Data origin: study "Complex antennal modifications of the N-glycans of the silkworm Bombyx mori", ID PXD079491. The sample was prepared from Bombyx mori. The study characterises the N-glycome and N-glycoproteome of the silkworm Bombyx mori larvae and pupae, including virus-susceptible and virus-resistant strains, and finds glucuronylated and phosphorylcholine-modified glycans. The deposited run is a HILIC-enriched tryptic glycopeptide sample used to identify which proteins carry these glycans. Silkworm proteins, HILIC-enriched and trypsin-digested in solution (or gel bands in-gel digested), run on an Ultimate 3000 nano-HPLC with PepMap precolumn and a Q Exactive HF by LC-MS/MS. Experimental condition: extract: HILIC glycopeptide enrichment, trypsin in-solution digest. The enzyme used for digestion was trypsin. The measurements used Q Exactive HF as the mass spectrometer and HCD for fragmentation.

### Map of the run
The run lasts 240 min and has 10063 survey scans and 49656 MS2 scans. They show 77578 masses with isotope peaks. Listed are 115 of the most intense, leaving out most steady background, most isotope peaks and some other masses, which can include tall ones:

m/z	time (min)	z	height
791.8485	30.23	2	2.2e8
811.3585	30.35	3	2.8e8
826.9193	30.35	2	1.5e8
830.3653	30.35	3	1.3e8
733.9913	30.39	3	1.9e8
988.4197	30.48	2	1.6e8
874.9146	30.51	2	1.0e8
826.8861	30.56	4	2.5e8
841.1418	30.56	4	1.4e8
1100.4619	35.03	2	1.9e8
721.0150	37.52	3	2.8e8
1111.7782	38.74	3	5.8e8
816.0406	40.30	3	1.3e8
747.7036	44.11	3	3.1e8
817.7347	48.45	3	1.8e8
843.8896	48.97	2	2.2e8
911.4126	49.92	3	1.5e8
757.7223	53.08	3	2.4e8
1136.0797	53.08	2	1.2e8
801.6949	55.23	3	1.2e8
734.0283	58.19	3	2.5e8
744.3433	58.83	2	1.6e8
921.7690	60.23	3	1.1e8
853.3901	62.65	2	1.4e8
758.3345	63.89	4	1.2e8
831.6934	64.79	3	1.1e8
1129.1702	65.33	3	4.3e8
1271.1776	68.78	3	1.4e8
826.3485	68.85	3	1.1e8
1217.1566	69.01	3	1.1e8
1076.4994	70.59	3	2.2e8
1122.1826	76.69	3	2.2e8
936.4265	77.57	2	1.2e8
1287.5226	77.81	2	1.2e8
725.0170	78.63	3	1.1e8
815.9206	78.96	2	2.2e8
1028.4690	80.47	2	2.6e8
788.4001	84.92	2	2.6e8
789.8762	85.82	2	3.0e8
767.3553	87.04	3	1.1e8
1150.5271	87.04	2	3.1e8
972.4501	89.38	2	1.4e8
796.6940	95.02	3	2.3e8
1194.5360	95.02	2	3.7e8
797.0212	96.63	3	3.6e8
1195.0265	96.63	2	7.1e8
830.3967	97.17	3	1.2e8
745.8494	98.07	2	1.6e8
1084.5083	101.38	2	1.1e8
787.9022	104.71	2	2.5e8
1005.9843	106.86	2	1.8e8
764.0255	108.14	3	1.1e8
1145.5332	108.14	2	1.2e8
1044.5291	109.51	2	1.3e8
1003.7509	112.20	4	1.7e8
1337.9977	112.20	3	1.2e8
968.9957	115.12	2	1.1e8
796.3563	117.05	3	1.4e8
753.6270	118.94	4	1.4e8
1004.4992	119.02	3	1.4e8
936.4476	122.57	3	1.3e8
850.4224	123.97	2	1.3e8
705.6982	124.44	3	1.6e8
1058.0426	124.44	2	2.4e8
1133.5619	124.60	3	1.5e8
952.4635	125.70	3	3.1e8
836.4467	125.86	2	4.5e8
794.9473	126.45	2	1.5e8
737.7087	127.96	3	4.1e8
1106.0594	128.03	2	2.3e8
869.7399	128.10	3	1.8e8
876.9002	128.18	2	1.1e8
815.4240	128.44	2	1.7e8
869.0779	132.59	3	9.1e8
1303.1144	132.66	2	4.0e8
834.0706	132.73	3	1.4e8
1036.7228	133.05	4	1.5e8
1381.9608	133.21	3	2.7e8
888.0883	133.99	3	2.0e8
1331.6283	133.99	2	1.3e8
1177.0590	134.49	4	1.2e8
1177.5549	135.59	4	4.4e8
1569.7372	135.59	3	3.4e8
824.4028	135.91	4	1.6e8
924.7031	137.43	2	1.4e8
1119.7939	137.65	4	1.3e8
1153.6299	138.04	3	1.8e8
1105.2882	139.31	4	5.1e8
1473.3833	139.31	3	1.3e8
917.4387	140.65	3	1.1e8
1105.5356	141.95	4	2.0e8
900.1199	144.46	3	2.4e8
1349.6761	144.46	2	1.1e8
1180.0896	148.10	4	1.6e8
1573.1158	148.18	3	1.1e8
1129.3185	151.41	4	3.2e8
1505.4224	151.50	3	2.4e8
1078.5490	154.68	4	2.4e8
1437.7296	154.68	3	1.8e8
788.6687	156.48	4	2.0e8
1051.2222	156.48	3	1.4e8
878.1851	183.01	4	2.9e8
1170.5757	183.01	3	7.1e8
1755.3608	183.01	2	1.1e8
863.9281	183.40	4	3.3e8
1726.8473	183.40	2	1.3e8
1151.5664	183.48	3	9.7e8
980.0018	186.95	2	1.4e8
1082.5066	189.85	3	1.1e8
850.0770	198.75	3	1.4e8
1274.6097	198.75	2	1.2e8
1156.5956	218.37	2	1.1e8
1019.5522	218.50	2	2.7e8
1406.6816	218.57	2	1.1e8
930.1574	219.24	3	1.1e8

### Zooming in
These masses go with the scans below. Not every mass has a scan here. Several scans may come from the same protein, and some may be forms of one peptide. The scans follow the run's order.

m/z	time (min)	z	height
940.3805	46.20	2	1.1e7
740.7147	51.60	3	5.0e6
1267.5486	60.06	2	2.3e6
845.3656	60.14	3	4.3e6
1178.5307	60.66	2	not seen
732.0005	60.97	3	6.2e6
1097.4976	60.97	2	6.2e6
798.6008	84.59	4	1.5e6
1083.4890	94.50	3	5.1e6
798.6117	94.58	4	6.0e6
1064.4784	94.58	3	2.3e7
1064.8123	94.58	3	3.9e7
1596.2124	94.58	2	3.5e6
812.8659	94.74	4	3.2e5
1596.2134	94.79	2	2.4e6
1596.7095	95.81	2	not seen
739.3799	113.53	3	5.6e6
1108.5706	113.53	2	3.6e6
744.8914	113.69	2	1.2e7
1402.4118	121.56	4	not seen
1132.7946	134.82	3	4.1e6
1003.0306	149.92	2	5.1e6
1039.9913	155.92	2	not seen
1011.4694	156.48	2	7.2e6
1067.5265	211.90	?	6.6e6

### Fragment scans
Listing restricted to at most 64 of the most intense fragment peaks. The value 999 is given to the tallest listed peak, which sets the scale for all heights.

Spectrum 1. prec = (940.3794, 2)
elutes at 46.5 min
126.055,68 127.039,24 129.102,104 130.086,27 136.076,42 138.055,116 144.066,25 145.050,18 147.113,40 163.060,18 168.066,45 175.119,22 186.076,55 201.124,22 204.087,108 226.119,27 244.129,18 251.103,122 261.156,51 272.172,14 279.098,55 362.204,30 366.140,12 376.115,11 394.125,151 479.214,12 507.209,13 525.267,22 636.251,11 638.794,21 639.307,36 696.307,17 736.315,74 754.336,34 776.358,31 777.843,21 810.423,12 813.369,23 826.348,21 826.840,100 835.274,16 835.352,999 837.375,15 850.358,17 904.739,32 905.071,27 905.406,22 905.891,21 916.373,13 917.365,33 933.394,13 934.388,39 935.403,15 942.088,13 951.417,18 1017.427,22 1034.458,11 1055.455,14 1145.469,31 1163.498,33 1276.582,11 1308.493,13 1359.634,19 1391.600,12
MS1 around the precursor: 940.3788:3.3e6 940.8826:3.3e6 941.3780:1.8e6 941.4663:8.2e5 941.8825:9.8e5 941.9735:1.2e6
What it could be:
1. VKC(+57.02)HNSSEGQNC(+57.02)C(+57.02)SGR	0.90
Protein: protein-tyrosine-phosphatase (101736712, A0A8R1WH68)
Identified fragments:
175.119 y1
525.267 b4
639.307 b5
813.369 b7

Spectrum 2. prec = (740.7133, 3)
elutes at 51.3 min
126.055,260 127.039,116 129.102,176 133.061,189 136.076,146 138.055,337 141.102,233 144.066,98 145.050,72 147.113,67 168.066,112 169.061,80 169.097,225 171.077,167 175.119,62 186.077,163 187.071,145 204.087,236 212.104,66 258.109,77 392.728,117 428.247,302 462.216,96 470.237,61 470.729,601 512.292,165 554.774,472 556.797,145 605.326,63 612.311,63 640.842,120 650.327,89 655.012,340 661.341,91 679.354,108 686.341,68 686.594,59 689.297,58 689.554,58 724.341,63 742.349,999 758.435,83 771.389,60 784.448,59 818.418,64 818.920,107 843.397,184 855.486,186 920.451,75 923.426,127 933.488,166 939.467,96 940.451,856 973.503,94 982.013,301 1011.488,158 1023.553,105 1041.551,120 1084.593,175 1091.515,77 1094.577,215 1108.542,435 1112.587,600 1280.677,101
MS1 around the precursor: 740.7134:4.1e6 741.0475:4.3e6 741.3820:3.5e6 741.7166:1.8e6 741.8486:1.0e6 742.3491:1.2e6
What it could be:
1. IDEKPNELTPSPSNSAHARR via the M+1 peak	0.45
Protein: protein-tyrosine-phosphatase (101736712, A0A8R1WH68), if the peptide is right
Identified fragments:
175.119 y1
818.920 y15^2+
939.467 b8
470.237 b8^2+
661.341 b12^2+
679.354 b6-18

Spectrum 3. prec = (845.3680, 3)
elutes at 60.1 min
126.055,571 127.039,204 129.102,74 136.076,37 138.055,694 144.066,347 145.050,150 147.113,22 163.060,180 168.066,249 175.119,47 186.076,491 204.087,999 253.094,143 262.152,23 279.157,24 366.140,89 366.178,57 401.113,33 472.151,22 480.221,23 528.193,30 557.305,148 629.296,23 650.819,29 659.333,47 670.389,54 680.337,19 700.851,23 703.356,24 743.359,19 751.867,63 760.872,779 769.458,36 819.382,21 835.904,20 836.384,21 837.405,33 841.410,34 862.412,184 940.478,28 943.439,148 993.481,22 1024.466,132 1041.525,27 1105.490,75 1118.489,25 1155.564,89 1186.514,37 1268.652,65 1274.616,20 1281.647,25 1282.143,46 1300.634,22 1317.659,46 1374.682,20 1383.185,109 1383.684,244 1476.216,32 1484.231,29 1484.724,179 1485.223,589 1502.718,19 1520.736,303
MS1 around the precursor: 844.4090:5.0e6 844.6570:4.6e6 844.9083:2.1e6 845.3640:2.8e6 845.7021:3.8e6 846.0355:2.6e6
What it could be:
1. DHLNTVYN(+1216.42)VSR	0.90
Protein: Uncharacterized protein (A0A8R2M673)
Identified fragments:
175.119 y1
262.152 y2
253.094 b2
366.178 b3
480.221 b4
680.337 b6
138.055 oxonium HexNAc fragment
144.066 oxonium HexNAc fragment
168.066 oxonium HexNAc-2H2O
186.076 oxonium HexNAc-H2O
204.087 oxonium HexNAc
366.140 oxonium HexHexNAc
528.193 oxonium Hex2HexNAc
629.296 Y3^3+
659.333 Y0^2+
760.872 Y1^2+
862.412 Y2^2+
943.439 Y3^2+
1024.466 Y4^2+
1105.490 Y5^2+
1317.659 Y0
1520.736 Y1
136.076 imm Y

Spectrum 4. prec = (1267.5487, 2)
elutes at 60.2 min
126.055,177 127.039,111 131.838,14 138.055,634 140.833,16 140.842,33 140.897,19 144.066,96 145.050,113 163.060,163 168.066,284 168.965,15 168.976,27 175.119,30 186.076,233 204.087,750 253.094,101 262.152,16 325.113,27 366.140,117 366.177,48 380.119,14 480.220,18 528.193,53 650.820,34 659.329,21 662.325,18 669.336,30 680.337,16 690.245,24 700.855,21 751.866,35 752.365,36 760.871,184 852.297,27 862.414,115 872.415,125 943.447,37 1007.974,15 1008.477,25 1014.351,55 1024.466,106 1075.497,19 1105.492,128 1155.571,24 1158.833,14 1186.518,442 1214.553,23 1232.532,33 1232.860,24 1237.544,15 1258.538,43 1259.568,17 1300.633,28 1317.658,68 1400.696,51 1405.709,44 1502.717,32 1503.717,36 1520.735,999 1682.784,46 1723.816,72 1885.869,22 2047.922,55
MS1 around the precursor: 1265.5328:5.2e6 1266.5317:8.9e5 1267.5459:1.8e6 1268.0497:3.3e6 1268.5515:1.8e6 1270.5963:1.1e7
What it could be:
1. DHLNTVYN(+1216.42)VSR	0.90
Protein: Uncharacterized protein (A0A8R2M673)
Identified fragments:
175.119 y1
262.152 y2
253.094 b2
366.177 b3
480.220 b4
680.337 b6
662.325 b6-18
138.055 oxonium HexNAc fragment
144.066 oxonium HexNAc fragment
168.066 oxonium HexNAc-2H2O
186.076 oxonium HexNAc-H2O
204.087 oxonium HexNAc
366.140 oxonium HexHexNAc
528.193 oxonium Hex2HexNAc
659.329 Y0^2+
760.871 Y1^2+
862.414 Y2^2+
1024.466 Y4^2+
1105.492 Y5^2+
1317.658 Y0
1520.735 Y1
1723.816 Y2
1885.869 Y3
2047.922 Y4

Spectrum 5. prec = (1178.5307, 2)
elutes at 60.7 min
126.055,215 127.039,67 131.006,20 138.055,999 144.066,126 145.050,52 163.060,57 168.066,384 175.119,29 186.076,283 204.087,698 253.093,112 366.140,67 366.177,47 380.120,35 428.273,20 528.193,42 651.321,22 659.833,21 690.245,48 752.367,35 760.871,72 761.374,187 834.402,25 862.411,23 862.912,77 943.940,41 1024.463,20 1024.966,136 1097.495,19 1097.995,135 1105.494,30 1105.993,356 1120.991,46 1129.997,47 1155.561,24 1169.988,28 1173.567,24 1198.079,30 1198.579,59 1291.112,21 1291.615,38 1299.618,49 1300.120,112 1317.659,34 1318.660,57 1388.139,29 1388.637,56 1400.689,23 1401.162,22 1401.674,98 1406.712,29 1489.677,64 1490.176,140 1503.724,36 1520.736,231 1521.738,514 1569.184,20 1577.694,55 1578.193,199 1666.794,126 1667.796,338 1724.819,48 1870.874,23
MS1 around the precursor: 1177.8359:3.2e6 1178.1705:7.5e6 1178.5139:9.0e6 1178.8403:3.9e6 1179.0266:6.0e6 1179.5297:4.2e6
What it could be:
1. DHLNTVYNVSR plus an N-glycan near 1038 Da; its composition is open	0.90
Protein: Uncharacterized protein (A0A8R2M673)
Identified fragments:
175.119 y1
253.093 b2
366.177 b3
138.055 oxonium HexNAc fragment
144.066 oxonium HexNAc fragment
168.066 oxonium HexNAc-2H2O
186.076 oxonium HexNAc-H2O
204.087 oxonium HexNAc
366.140 oxonium HexHexNAc
528.193 oxonium Hex2HexNAc
760.871 Y1^2+
862.411 Y2^2+
1024.463 Y4^2+
1105.494 Y5^2+
1317.659 Y0
1520.736 Y1
1666.794 Y1+Fuc

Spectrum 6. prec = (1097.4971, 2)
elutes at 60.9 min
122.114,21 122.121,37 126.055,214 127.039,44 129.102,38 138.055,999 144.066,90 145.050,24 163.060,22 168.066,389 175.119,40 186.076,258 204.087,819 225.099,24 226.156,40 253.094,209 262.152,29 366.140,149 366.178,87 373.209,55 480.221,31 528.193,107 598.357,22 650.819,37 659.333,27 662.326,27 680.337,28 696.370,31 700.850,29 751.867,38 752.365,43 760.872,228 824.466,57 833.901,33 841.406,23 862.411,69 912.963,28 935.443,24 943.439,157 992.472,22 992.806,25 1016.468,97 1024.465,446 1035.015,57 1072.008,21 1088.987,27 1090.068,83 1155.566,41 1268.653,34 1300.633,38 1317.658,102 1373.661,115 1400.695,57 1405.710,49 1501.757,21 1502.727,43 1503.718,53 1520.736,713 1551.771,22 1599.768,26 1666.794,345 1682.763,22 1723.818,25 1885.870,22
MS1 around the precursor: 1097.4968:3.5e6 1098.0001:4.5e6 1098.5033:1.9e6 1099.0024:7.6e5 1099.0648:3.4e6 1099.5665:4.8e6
What it could be:
1. DHLNTVYN(+876.32)VSR	0.90
Protein: Uncharacterized protein (A0A8R2M673)
Identified fragments:
175.119 y1
262.152 y2
253.094 b2
366.178 b3
480.221 b4
680.337 b6
662.326 b6-18
225.099 a2
138.055 oxonium HexNAc fragment
144.066 oxonium HexNAc fragment
168.066 oxonium HexNAc-2H2O
186.076 oxonium HexNAc-H2O
204.087 oxonium HexNAc
366.140 oxonium HexHexNAc
528.193 oxonium Hex2HexNAc
659.333 Y0^2+
760.872 Y1^2+
833.901 Y1+Fuc^2+
862.411 Y2^2+
943.439 Y3^2+
1024.465 Y4^2+
1317.658 Y0
1520.736 Y1
1666.794 Y1+Fuc
1723.818 Y2
1885.870 Y3

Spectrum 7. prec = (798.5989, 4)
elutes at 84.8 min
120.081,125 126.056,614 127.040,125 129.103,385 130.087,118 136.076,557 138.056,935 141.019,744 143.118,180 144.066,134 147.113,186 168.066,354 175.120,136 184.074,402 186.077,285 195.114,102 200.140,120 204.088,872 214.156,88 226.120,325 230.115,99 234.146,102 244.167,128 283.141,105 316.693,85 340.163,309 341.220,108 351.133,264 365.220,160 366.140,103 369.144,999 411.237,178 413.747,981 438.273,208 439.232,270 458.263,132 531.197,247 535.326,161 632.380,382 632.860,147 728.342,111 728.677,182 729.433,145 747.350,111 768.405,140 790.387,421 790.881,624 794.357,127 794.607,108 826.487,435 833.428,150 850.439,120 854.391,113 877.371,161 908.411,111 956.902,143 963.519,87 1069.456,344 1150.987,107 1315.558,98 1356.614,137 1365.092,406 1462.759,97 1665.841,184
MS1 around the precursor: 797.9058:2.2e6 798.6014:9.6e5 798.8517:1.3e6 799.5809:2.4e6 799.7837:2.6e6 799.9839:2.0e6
What it could be:
1. AVQC(+57.02)GVEYIGSPSGSNNDQEVIEAC(+57.02)NEHK	0.60
Protein: Bifunctional purine biosynthesis protein ATIC (A0A8R2HNV9), if the peptide is right
Identified fragments:
147.113 y1
1356.614 y11
129.103 y1-18
130.087 y1-17
956.902 y17-18^2+
143.118 a2
794.357 parent-17^4+
136.076 imm Y
794.607 parent-17^4+ 13C

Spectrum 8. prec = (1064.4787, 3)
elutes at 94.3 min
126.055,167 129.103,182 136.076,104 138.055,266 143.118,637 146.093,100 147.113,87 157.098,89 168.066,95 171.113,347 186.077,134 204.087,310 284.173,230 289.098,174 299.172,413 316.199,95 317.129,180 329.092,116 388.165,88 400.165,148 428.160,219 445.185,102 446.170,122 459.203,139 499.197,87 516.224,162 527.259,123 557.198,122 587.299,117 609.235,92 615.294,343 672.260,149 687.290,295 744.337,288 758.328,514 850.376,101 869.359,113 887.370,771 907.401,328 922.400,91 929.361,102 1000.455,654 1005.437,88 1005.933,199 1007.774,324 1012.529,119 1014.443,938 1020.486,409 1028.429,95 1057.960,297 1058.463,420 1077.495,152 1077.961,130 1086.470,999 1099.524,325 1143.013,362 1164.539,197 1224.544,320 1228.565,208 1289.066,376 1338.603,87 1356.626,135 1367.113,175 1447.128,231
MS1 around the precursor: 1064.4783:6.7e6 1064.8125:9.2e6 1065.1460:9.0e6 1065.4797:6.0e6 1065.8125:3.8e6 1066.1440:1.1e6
What it could be:
1. AVQC(+57.02)GVEYIGSPSGSNNDQEVIEAC(+57.02)NEHK	0.99
Protein: Bifunctional purine biosynthesis protein ATIC (A0A8R2HNV9)
Identified fragments:
147.113 y1
284.173 y2
527.259 y4
687.290 y5
758.328 y6
887.370 y7
1000.455 y8
1099.524 y9
1228.565 y10
1356.626 y11
850.376 y14^2+
922.400 y16^2+
1014.443 y18^2+
1057.960 y19^2+
1086.470 y20^2+
1143.013 y21^2+
1224.544 y22^2+
1289.066 y23^2+
1338.603 y24^2+
1367.113 y25^2+
1447.128 y26^2+
1007.774 y27^3+
171.113 b2
299.172 b3
459.203 b4
516.224 b5
615.294 b6
744.337 b7
907.401 b8
1020.486 b9
1164.539 b11
129.103 y1-18
869.359 y7-18
1005.437 y18-18^2+
1005.933 y18-17^2+
1077.961 y20-17^2+
499.197 b5-17
143.118 a2
587.299 a6
1058.463 parent-18^3+
157.098 int GV
289.098 int QC(+57.02)
317.129 int C(+57.02)GV
388.165 int VQC(+57.02)
445.185 int VQC(+57.02)G
446.170 int C(+57.02)GVE
136.076 imm Y

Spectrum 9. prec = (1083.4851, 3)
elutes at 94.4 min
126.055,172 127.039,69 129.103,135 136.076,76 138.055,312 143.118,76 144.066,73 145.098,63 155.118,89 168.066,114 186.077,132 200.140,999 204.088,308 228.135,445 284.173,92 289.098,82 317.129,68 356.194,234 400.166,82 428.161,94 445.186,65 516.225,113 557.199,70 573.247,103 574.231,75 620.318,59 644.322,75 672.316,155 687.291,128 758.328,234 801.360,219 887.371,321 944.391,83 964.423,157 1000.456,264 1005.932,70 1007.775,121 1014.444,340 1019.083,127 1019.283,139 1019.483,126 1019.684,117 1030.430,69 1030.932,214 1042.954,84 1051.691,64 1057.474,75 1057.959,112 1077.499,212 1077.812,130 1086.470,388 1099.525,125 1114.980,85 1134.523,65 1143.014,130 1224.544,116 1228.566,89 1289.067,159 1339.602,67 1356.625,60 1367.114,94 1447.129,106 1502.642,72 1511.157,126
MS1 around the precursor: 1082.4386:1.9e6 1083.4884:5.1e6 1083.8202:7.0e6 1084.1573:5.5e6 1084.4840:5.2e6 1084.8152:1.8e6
Relative to scan 8, the neutral mass is about 57.02 Da heavier. The peaks in common include that scan's y19^2+, y20^2+, y21^2+, y22^2+, y23^2+, y25^2+, y26^2+ and y27^3+. Shifted by that mass: scan 8's b2 to 228.135, b3 to 356.194, b4 to 516.225, b5 to 573.247, b6 to 672.316.
What it could be:
1. (+57.02)-AVQC(+57.02)GVEYIGSPSGSNNDQEVIEAC(+57.02)NEHK	0.75
Protein: Bifunctional purine biosynthesis protein ATIC (A0A8R2HNV9), if the peptide is right
Identified fragments:
284.173 y2
687.291 y5
758.328 y6
887.371 y7
1000.456 y8
1099.525 y9
1228.566 y10
1356.625 y11
1014.444 y18^2+
1057.959 y19^2+
1086.470 y20^2+
1143.014 y21^2+
1224.544 y22^2+
1289.067 y23^2+
1367.114 y25^2+
1447.129 y26^2+
1511.157 y27^2+
1007.775 y27^3+
228.135 b2
356.194 b3
516.225 b4
573.247 b5
672.316 b6
801.360 b7
964.423 b8
1077.499 b9
1134.523 b10
129.103 y1-18
1339.602 y11-17
1005.932 y18-17^2+
1502.642 y27-17^2+
200.140 a2
644.322 a6
1077.812 parent-17^3+
289.098 int QC(+57.02)
317.129 int C(+57.02)GV
445.186 int VQC(+57.02)G
136.076 imm Y

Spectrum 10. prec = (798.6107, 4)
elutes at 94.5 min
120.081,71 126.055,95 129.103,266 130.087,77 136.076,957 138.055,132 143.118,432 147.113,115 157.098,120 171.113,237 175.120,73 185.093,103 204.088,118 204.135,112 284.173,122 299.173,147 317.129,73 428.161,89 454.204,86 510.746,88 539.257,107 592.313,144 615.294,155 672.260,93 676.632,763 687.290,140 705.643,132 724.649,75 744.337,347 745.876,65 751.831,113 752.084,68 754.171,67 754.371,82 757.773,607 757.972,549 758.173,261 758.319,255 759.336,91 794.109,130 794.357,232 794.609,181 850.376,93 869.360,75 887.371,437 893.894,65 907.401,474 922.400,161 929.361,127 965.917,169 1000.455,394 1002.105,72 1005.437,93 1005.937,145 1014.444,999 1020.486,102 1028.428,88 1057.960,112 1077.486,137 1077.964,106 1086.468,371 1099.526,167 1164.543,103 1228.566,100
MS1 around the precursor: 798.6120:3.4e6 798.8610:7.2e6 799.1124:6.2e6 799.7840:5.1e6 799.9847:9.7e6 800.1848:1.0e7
The same neutral mass as scan 8, at another charge and at about the same time. Recurring here: scan 8's y8, y9, y10, y14^2+, y16^2+, y18^2+, y19^2+ and y20^2+.
What it could be:
1. AVQC(+57.02)GVEYIGSPSGSNNDQEVIEAC(+57.02)NEHK	0.99
Protein: Bifunctional purine biosynthesis protein ATIC (A0A8R2HNV9)
Identified fragments:
147.113 y1
284.173 y2
687.290 y5
887.371 y7
1000.455 y8
1099.526 y9
1228.566 y10
850.376 y14^2+
893.894 y15^2+
922.400 y16^2+
965.917 y17^2+
1014.444 y18^2+
676.632 y18^3+
1057.960 y19^2+
705.643 y19^3+
1086.468 y20^2+
724.649 y20^3+
171.113 b2
299.173 b3
615.294 b6
744.337 b7
907.401 b8
1020.486 b9
1164.543 b11
129.103 y1-18
130.087 y1-17
869.360 y7-18
1005.437 y18-18^2+
1005.937 y18-17^2+
1077.964 y20-17^2+
143.118 a2
794.109 parent-18^4+
794.357 parent-17^4+
157.098 int GV
185.093 int SP
317.129 int C(+57.02)GV
136.076 imm Y
794.609 parent-17^4+ 13C

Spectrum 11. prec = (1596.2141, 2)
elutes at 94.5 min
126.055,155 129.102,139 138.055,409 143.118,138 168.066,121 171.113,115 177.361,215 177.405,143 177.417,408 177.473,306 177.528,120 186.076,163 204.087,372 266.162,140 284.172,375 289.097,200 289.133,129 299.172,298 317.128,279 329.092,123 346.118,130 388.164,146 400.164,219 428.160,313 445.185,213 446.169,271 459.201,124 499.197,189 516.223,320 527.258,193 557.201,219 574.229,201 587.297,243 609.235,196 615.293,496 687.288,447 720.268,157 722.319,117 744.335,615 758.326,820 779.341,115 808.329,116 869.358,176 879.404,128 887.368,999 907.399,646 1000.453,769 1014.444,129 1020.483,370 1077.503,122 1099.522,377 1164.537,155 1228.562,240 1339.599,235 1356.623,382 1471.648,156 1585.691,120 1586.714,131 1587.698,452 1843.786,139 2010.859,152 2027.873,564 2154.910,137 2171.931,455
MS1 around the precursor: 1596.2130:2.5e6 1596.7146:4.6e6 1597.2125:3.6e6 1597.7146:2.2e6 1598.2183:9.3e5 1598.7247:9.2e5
The same neutral mass as scan 10, at another charge and at about the same time. Recurring here: scan 10's b11, y2, y5, y7, y8, y9, y10 and y18^2+.
What it could be:
1. AVQC(+57.02)GVEYIGSPSGSNNDQEVIEAC(+57.02)NEHK	0.99
Protein: Bifunctional purine biosynthesis protein ATIC (A0A8R2HNV9)
Identified fragments:
284.172 y2
527.258 y4
687.288 y5
758.326 y6
887.368 y7
1000.453 y8
1099.522 y9
1228.562 y10
1356.623 y11
1471.648 y12
1585.691 y13
1843.786 y16
2027.873 y18
1014.444 y18^2+
2171.931 y20
171.113 b2
299.172 b3
459.201 b4
516.223 b5
615.293 b6
744.335 b7
907.399 b8
1020.483 b9
1077.503 b10
1164.537 b11
129.102 y1-18
266.162 y2-18
869.358 y7-18
1339.599 y11-17
2010.859 y18-17
2154.910 y20-17
499.197 b5-17
143.118 a2
587.297 a6
879.404 a8
1587.698 parent-17^2+
289.097 int QC(+57.02)
317.128 int C(+57.02)GV
346.118 int QC(+57.02)G
388.164 int VQC(+57.02)
445.185 int VQC(+57.02)G
446.169 int C(+57.02)GVE

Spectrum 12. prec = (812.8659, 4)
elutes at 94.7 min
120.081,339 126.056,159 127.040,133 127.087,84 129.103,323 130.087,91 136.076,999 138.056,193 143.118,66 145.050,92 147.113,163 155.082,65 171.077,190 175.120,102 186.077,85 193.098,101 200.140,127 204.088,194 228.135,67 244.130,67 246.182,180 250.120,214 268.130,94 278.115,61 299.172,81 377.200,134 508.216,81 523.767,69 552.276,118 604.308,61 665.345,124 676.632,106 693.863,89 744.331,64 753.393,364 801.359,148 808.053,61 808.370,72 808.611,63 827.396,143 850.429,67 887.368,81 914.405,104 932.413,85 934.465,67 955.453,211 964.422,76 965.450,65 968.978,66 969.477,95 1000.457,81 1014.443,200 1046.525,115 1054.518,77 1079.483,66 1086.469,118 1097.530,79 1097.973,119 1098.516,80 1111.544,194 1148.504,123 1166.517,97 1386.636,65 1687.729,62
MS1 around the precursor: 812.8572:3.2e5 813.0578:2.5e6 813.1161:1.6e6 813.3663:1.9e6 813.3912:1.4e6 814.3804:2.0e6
What it could be:
1. (+57.02)-AVQC(+57.02)GVEYIGSPSGSNNDQEVIEAC(+57.02)NEHK	0.25
Protein: Bifunctional purine biosynthesis protein ATIC (A0A8R2HNV9), if the peptide is right
Identified fragments:
147.113 y1
887.368 y7
1000.457 y8
1014.443 y18^2+
676.632 y18^3+
1086.469 y20^2+
228.135 b2
801.359 b7
964.422 b8
129.103 y1-18
130.087 y1-17
200.140 a2
808.370 parent-18^4+
808.611 parent-17^4+
136.076 imm Y

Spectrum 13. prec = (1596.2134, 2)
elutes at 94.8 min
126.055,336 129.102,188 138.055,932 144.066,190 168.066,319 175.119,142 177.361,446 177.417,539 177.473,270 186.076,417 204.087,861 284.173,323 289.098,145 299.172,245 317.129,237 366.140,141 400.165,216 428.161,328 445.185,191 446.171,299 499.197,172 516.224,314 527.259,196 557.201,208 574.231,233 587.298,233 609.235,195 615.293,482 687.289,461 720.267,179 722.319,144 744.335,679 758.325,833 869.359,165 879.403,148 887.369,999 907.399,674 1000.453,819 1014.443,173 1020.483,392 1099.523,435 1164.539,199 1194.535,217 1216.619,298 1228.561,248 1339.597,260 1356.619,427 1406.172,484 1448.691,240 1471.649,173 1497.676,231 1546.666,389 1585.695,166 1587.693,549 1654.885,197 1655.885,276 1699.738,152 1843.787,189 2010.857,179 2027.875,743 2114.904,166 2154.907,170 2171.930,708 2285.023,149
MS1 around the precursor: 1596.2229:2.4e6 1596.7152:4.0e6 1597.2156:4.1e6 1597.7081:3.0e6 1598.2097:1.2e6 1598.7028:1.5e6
Same precursor as scan 11 and at about the same time. Shared peaks include that scan's y10, y11, y12, y13, y16, y18, y18^2+ and y20.
What it could be:
1. AVQC(+57.02)GVEYIGSPSGSNNDQEVIEAC(+57.02)NEHK	0.99
Protein: Bifunctional purine biosynthesis protein ATIC (A0A8R2HNV9)
Identified fragments:
284.173 y2
527.259 y4
687.289 y5
758.325 y6
887.369 y7
1000.453 y8
1099.523 y9
1228.561 y10
1356.619 y11
1471.649 y12
1585.695 y13
1699.738 y14
1843.787 y16
2027.875 y18
1014.443 y18^2+
2114.904 y19
2171.930 y20
2285.023 y21
299.172 b3
516.224 b5
615.293 b6
744.335 b7
907.399 b8
1020.483 b9
1164.539 b11
129.102 y1-18
869.359 y7-18
1339.597 y11-17
2010.857 y18-17
2154.907 y20-17
499.197 b5-17
587.298 a6
879.403 a8
1587.693 parent-17^2+
289.098 int QC(+57.02)
317.129 int C(+57.02)GV
445.185 int VQC(+57.02)G
446.171 int C(+57.02)GVE

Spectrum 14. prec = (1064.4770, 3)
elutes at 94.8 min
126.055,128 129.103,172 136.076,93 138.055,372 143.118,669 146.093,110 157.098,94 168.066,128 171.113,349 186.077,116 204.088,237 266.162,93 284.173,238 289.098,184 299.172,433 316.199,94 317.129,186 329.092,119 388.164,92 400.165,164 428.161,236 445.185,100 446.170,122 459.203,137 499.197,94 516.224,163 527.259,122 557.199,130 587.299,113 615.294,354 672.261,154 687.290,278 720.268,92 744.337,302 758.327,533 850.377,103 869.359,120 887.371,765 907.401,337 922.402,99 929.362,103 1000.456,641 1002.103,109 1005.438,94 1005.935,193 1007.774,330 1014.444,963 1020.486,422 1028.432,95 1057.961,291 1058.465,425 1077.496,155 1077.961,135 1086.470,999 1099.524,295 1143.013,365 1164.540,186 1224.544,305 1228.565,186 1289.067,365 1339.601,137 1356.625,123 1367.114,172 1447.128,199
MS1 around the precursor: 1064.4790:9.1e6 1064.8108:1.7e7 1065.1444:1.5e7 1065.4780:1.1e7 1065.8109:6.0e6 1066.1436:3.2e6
The same neutral mass as scan 13, in a different charge state and at about the same time. The peaks in common include scan 13's y5, y6, y7, y8, y9, y10, y11 and y18^2+.
What it could be:
1. AVQC(+57.02)GVEYIGSPSGSNNDQEVIEAC(+57.02)NEHK	0.99
Protein: Bifunctional purine biosynthesis protein ATIC (A0A8R2HNV9)
Identified fragments:
284.173 y2
527.259 y4
687.290 y5
758.327 y6
887.371 y7
1000.456 y8
1099.524 y9
1228.565 y10
1356.625 y11
850.377 y14^2+
922.402 y16^2+
1014.444 y18^2+
1057.961 y19^2+
1086.470 y20^2+
1143.013 y21^2+
1224.544 y22^2+
1289.067 y23^2+
1367.114 y25^2+
1447.128 y26^2+
1007.774 y27^3+
171.113 b2
299.172 b3
459.203 b4
516.224 b5
615.294 b6
744.337 b7
907.401 b8
1020.486 b9
1164.540 b11
129.103 y1-18
266.162 y2-18
869.359 y7-18
1339.601 y11-17
1005.438 y18-18^2+
1005.935 y18-17^2+
1077.961 y20-17^2+
499.197 b5-17
143.118 a2
587.299 a6
1058.465 parent-18^3+
157.098 int GV
289.098 int QC(+57.02)
317.129 int C(+57.02)GV
388.164 int VQC(+57.02)
445.185 int VQC(+57.02)G
446.170 int C(+57.02)GVE
136.076 imm Y

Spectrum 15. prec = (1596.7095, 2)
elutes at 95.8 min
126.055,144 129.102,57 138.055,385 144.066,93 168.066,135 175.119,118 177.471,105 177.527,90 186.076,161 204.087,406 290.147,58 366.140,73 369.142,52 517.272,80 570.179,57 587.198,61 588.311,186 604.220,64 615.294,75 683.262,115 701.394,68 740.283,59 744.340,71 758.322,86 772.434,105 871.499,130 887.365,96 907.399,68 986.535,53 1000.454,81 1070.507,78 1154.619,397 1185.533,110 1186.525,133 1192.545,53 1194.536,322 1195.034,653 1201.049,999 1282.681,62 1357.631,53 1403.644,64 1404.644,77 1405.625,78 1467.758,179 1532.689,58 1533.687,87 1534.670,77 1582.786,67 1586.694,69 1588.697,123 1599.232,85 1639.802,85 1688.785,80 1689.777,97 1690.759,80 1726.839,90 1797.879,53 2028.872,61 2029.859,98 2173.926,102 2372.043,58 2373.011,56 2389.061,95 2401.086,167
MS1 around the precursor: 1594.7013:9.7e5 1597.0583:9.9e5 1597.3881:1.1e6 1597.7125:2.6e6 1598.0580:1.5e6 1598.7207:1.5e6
Against scan 8, this peptide measures about 0.99 Da heavier. Recurring here: that scan's b6, b7, b8, y6, y7 and y8. Shifted by that mass: that scan's y11 to 1357.631.
What it could be:
1. AVQC(+57.02)GVEYIGSPSGSNNDQ(+0.98)EVIEAC(+57.02)NEHK	0.60
2. AVQC(+57.02)GVEYIGSPSGSNN(+0.98)DQEVIEAC(+57.02)NEHK	0.15
Positional isomers that this scan does not fully resolve.
Protein: Bifunctional purine biosynthesis protein ATIC (A0A8R2HNV9), if the peptide is right
Identified fragments (top candidate):
758.322 y6
887.365 y7
1000.454 y8
1357.631 y11
1586.694 y13
2028.872 y18
615.294 b6
744.340 b7
907.399 b8
1405.625 b14
129.102 y1-18
1588.697 b16-18
2029.859 y18 13C

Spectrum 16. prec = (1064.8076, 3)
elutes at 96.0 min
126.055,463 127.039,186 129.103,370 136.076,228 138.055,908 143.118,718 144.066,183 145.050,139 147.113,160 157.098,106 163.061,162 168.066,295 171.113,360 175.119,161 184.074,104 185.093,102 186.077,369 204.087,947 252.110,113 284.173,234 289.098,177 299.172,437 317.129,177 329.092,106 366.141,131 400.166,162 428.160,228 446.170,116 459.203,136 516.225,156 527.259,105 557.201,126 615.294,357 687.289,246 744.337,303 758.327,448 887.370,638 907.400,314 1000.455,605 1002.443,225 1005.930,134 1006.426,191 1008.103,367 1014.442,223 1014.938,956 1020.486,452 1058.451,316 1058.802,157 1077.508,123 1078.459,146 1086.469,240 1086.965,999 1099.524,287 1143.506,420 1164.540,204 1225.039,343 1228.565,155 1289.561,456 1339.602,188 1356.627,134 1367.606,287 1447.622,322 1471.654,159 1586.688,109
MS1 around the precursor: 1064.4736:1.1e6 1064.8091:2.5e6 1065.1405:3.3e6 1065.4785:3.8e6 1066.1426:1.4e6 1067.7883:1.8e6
Relative to scan 8, this peptide measures about 0.99 Da heavier. The peaks in common include scan 8's y4, y5, y6, y7, y8, y9, y10 and y11. Shifted by that mass, divided by the ion's charge: that scan's y18^2+ to 1014.938, y19^2+ to 1058.451, y20^2+ to 1086.965, y21^2+ to 1143.506, y22^2+ to 1225.039.
What it could be:
1. AVQC(+57.02)GVEYIGSPSGSNN(+0.98)DQEVIEAC(+57.02)NEHK	0.80
2. AVQC(+57.02)GVEYIGSPSGSN(+0.98)NDQEVIEAC(+57.02)NEHK	0.15
Positional isomers that this scan does not fully resolve.
Protein: Bifunctional purine biosynthesis protein ATIC (A0A8R2HNV9)
Identified fragments (top candidate):
147.113 y1
284.173 y2
527.259 y4
687.289 y5
758.327 y6
887.370 y7
1000.455 y8
1099.524 y9
1228.565 y10
1356.627 y11
1471.654 y12
1586.688 y13
1014.938 y18^2+
1058.451 y19^2+
1086.965 y20^2+
1143.506 y21^2+
1225.039 y22^2+
1289.561 y23^2+
1367.606 y25^2+
1447.622 y26^2+
1008.103 y27^3+
171.113 b2
299.172 b3
459.203 b4
516.225 b5
615.294 b6
744.337 b7
907.400 b8
1020.486 b9
1077.508 b10
1164.540 b11
129.103 y1-18
1339.602 y11-17
1005.930 y18-18^2+
1006.426 y18-17^2+
1078.459 y20-17^2+
143.118 a2
1058.802 parent-18^3+
157.098 int GV
185.093 int SP
289.098 int QC(+57.02)
317.129 int C(+57.02)GV
446.170 int C(+57.02)GVE
136.076 imm Y

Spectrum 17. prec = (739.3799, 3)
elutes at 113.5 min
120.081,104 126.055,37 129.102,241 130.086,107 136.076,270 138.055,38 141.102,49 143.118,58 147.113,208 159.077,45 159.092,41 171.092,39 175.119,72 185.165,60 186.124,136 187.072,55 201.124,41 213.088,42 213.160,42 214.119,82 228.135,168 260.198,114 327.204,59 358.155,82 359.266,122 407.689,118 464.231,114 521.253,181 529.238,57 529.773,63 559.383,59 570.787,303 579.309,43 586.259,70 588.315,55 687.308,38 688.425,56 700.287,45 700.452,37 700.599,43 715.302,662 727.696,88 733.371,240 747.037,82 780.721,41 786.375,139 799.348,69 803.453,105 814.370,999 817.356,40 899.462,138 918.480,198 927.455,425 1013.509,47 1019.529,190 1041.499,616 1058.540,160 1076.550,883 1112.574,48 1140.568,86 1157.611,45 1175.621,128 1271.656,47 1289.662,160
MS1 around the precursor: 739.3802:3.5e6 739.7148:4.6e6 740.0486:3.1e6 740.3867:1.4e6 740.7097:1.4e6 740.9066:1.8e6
What it could be:
1. RDEQGEVINVGTDDESIVIK	0.99
Protein: Putative cuticle protein (BmorCPR26, C0H6L7)
Identified fragments:
147.113 y1
260.198 y2
359.266 y3
559.383 y5
688.425 y6
803.453 y7
918.480 y8
1019.529 y9
1076.550 y10
1175.621 y11
588.315 y11^2+
1289.662 y12
529.238 b4
586.259 b5
715.302 b6
358.155 b6^2+
814.370 b7
407.689 b7^2+
927.455 b8
464.231 b8^2+
1041.499 b9
521.253 b9^2+
1140.568 b10
570.787 b10^2+
129.102 y1-18
130.086 y1-17
1058.540 y10-18
529.773 y10-18^2+
1157.611 y11-18
579.309 y11-18^2+
1271.656 y12-18
899.462 y17-18^2+
687.308 a6
786.375 a7
1013.509 a9
1112.574 a10
733.371 parent-18^3+
159.077 int GT
185.165 int VI-28
186.124 int NV-28
187.072 int GE
201.124 int SI
213.160 int VI
214.119 int NV
228.135 int IN
327.204 int VIN

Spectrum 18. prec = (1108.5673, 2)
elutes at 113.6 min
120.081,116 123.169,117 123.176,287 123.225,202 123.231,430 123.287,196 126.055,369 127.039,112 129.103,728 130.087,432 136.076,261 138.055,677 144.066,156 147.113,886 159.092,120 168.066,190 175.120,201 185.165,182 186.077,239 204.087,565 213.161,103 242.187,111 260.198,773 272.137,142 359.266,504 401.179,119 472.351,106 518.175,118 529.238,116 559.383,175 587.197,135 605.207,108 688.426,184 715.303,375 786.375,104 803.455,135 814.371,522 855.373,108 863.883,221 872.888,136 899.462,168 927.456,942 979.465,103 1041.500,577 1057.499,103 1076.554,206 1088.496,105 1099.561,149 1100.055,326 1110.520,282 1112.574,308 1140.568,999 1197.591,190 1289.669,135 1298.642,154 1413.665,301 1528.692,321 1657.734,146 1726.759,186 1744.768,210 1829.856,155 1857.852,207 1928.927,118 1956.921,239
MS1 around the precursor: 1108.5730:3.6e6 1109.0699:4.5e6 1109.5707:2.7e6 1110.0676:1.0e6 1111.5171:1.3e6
Same neutral mass as scan 17, at another charge and at about the same time. Shared peaks include scan 17's y1, y2, y3, y5, y6, y7, y10 and y12.
What it could be:
1. RDEQGEVINVGTDDESIVIK	0.99
Protein: Putative cuticle protein (BmorCPR26, C0H6L7)
Identified fragments:
147.113 y1
260.198 y2
359.266 y3
472.351 y4
559.383 y5
688.426 y6
803.455 y7
1076.554 y10
1289.669 y12
272.137 b2
401.179 b3
529.238 b4
715.303 b6
814.371 b7
927.456 b8
1041.500 b9
1140.568 b10
1197.591 b11
1298.642 b12
1413.665 b13
1528.692 b14
1657.734 b15
1744.768 b16
872.888 b16^2+
1857.852 b17
1956.921 b18
129.103 y1-18
130.087 y1-17
242.187 y2-18
899.462 y17-18^2+
1726.759 b16-18
863.883 b16-18^2+
786.375 a7
1112.574 a10
1829.856 a17
1928.927 a18
1099.561 parent-18^2+
1100.055 parent-17^2+
185.165 int VI-28
213.161 int VI

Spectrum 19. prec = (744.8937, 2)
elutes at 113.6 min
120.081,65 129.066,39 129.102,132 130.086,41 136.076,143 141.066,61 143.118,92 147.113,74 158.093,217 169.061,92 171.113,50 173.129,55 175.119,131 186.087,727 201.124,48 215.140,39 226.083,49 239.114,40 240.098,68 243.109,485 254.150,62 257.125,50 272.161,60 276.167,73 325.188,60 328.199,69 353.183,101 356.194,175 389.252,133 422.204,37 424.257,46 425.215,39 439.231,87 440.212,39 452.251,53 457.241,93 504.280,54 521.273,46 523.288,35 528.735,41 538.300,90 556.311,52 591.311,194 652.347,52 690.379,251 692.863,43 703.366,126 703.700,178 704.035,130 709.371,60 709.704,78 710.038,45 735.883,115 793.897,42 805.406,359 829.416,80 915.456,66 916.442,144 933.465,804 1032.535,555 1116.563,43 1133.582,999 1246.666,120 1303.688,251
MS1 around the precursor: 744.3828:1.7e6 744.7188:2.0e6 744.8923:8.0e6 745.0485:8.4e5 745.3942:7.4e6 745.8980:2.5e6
What it could be:
1. NAGLTVQDVSDITR	0.99
Protein: Bifunctional purine biosynthesis protein ATIC (A0A8R2HNV9)
Identified fragments:
175.119 y1
276.167 y2
389.252 y3
504.280 y4
591.311 y5
690.379 y6
805.406 y7
933.465 y8
1032.535 y9
1133.582 y10
1246.666 y11
1303.688 y12
652.347 y12^2+
186.087 b2
243.109 b3
356.194 b4
457.241 b5
556.311 b6
915.456 y8-18
916.442 y8-17
1116.563 y10-17
169.061 b2-17
226.083 b3-17
439.231 b5-18
440.212 b5-17
538.300 b6-18
158.093 a2
328.199 a4
735.883 parent-18^2+
129.066 int AG
143.118 int GL-28
171.113 int GL
173.129 int TV-28
201.124 int TV
215.140 int LT
254.150 int GLT-18
272.161 int GLT

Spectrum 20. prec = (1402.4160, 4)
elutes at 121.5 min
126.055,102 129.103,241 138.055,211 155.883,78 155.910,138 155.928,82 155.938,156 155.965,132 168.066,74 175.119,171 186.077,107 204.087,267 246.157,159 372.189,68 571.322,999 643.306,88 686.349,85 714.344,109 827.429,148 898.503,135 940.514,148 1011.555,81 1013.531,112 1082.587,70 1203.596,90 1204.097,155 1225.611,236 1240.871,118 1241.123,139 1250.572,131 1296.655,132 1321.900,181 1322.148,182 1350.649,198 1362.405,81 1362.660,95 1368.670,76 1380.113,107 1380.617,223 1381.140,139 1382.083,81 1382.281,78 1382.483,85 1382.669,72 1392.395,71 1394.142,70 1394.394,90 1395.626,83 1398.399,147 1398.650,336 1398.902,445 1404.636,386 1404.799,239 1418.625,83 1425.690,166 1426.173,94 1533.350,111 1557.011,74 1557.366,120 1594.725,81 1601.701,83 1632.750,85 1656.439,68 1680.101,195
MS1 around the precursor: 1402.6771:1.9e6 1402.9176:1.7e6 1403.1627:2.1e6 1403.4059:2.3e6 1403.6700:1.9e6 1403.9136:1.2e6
What it could be: unassigned

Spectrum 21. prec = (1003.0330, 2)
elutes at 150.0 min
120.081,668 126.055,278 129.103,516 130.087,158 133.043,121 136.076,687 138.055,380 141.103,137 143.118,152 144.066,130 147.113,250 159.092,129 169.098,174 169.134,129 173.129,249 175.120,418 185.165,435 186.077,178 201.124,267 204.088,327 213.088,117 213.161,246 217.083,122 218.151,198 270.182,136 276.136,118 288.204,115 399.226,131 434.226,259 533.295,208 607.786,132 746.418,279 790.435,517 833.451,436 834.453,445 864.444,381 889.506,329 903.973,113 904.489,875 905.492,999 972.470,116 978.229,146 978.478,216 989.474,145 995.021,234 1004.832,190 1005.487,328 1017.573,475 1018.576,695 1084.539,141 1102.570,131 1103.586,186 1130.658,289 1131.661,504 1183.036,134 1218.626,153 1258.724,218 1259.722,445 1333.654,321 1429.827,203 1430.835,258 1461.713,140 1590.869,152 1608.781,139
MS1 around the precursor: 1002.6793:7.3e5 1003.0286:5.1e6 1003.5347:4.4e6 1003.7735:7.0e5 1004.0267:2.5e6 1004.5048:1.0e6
What it could be:
1. SLSEC(+57.02)GLQLIASGGTATALR	0.90
Protein: Bifunctional purine biosynthesis protein ATIC (A0A8R2HNV9)
Identified fragments:
175.120 y1
288.204 y2
746.418 y8
833.451 y9
904.489 y10
1017.573 y11
1130.658 y12
1258.724 y13
201.124 b2
1084.539 b10-17
173.129 a2
133.043 imm C(cam)
834.453 y9 13C
905.492 y10 13C

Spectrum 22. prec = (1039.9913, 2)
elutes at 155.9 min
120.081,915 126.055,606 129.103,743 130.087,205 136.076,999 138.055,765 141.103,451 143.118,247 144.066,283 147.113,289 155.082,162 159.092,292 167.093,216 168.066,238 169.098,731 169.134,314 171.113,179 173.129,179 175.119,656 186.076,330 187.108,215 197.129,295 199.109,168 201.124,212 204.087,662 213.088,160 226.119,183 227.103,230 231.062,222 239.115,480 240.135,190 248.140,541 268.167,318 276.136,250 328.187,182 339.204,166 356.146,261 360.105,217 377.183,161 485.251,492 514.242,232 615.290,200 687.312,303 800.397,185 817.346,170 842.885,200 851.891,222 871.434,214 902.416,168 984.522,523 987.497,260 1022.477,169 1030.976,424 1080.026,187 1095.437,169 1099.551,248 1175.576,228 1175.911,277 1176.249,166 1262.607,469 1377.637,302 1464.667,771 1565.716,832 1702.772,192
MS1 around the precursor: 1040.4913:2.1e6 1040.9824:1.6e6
What it could be:
1. (+57.02)-AFTHTSDYDLAISDYFR	0.70
Protein: Bifunctional purine biosynthesis protein ATIC (A0A8R2HNV9), if the peptide is right
Identified fragments:
175.119 y1
485.251 y3
687.312 y5
800.397 y6
871.434 y7
984.522 y8
1099.551 y9
1262.607 y10
1377.637 y11
1464.667 y12
1565.716 y13
1702.772 y14
851.891 y14^2+
902.416 y15^2+
276.136 b2
377.183 b3
514.242 b4
615.290 b5
817.346 b7
1095.437 b9
842.885 y14-18^2+
248.140 a2
1030.976 parent-18^2+
173.129 int IS-28
201.124 int IS
239.115 int TH
120.081 imm F
136.076 imm Y

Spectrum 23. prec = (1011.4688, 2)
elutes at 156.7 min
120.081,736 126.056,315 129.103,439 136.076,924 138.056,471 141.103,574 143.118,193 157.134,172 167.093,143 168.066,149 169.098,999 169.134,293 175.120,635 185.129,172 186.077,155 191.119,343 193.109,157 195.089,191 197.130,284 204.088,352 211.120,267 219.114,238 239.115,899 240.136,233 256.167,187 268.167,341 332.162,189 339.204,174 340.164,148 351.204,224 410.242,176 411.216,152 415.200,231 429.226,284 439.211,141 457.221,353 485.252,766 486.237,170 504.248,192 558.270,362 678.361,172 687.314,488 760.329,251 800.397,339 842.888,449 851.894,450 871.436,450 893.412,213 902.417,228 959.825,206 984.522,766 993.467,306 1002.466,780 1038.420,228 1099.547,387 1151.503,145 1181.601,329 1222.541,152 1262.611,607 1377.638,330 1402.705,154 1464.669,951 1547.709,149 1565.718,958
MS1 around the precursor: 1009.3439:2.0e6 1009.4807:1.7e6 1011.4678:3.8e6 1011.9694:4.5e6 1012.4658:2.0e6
What it could be:
1. AFTHTSDYDLAISDYFR	0.99
Protein: Bifunctional purine biosynthesis protein ATIC (A0A8R2HNV9)
Identified fragments:
175.120 y1
485.252 y3
687.314 y5
800.397 y6
871.436 y7
984.522 y8
1099.547 y9
1262.611 y10
1377.638 y11
1464.669 y12
1565.718 y13
851.894 y14^2+
902.417 y15^2+
219.114 b2
457.221 b4
558.270 b5
760.329 b7
1038.420 b9
1151.503 b10
1222.541 b11
1547.709 y13-18
842.888 y14-18^2+
893.412 y15-18^2+
439.211 b4-18
191.119 a2
429.226 a4
1002.466 parent-18^2+
157.134 int LA-28
185.129 int LA
211.120 int TH-28
239.115 int TH
340.164 int THT
120.081 imm F
136.076 imm Y

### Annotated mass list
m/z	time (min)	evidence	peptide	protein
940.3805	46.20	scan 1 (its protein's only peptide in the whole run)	VKC(+57.02)HNSSEGQNC(+57.02)C(+57.02)SGR	protein-tyrosine-phosphatase (A0A8R1WH68) (rests on one peptide)
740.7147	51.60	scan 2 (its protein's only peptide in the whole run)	IDEKPNELTPSPSNSAHARR via the M+1 peak (only a guess)	protein-tyrosine-phosphatase (A0A8R1WH68), if the peptide is right (rests on one peptide)
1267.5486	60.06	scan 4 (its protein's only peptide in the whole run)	DHLNTVYN(+1216.42)VSR	Uncharacterized protein (A0A8R2M673) (rests on one peptide)
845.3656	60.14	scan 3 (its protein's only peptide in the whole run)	DHLNTVYN(+1216.42)VSR	Uncharacterized protein (A0A8R2M673) (rests on one peptide)
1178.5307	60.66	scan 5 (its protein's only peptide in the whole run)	DHLNTVYNVSR carrying about 1038 Da of N-glycan of unsettled composition	Uncharacterized protein (A0A8R2M673) (rests on one peptide)
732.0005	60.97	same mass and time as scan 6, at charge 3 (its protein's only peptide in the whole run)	DHLNTVYN(+876.32)VSR	Uncharacterized protein (A0A8R2M673) (rests on one peptide)
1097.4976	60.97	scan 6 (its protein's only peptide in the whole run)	DHLNTVYN(+876.32)VSR	Uncharacterized protein (A0A8R2M673) (rests on one peptide)
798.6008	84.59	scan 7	AVQC(+57.02)GVEYIGSPSGSNNDQEVIEAC(+57.02)NEHK (uncertain)	Bifunctional purine biosynthesis protein ATIC (A0A8R2HNV9), if the peptide is right
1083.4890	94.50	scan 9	(+57.02)-AVQC(+57.02)GVEYIGSPSGSNNDQEVIEAC(+57.02)NEHK (uncertain)	Bifunctional purine biosynthesis protein ATIC (A0A8R2HNV9), if the peptide is right
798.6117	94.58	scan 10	AVQC(+57.02)GVEYIGSPSGSNNDQEVIEAC(+57.02)NEHK	Bifunctional purine biosynthesis protein ATIC (A0A8R2HNV9)
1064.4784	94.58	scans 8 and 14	AVQC(+57.02)GVEYIGSPSGSNNDQEVIEAC(+57.02)NEHK	Bifunctional purine biosynthesis protein ATIC (A0A8R2HNV9)
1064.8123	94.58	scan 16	AVQC(+57.02)GVEYIGSPSGSNN(+0.98)DQEVIEAC(+57.02)NEHK (site uncertain)	Bifunctional purine biosynthesis protein ATIC (A0A8R2HNV9)
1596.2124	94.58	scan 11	AVQC(+57.02)GVEYIGSPSGSNNDQEVIEAC(+57.02)NEHK	Bifunctional purine biosynthesis protein ATIC (A0A8R2HNV9)
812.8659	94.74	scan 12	(+57.02)-AVQC(+57.02)GVEYIGSPSGSNNDQEVIEAC(+57.02)NEHK (only a guess)	Bifunctional purine biosynthesis protein ATIC (A0A8R2HNV9), if the peptide is right
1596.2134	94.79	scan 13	AVQC(+57.02)GVEYIGSPSGSNNDQEVIEAC(+57.02)NEHK	Bifunctional purine biosynthesis protein ATIC (A0A8R2HNV9)
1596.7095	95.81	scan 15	AVQC(+57.02)GVEYIGSPSGSNNDQ(+0.98)EVIEAC(+57.02)NEHK (uncertain)	Bifunctional purine biosynthesis protein ATIC (A0A8R2HNV9), if the peptide is right
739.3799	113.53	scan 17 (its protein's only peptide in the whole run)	RDEQGEVINVGTDDESIVIK	BmorCPR26 (rests on one peptide)
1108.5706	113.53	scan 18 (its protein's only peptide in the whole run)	RDEQGEVINVGTDDESIVIK	BmorCPR26 (rests on one peptide)
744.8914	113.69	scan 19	NAGLTVQDVSDITR	Bifunctional purine biosynthesis protein ATIC (A0A8R2HNV9)
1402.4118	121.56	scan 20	no label	-
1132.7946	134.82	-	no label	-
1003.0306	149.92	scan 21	SLSEC(+57.02)GLQLIASGGTATALR	Bifunctional purine biosynthesis protein ATIC (A0A8R2HNV9)
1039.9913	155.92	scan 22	(+57.02)-AFTHTSDYDLAISDYFR (uncertain)	Bifunctional purine biosynthesis protein ATIC (A0A8R2HNV9), if the peptide is right
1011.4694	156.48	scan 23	AFTHTSDYDLAISDYFR	Bifunctional purine biosynthesis protein ATIC (A0A8R2HNV9)
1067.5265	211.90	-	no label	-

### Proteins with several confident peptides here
- Scans 8, 10, 11, 13, 14, 16, 19, 21 and 23: 4 peptides of Bifunctional purine biosynthesis protein ATIC (A0A8R2HNV9). These scans cover residues 24-57, 179-195 and 550-578 of its 591 residues. Scans 7, 9, 12, 15 and 22 may belong here too.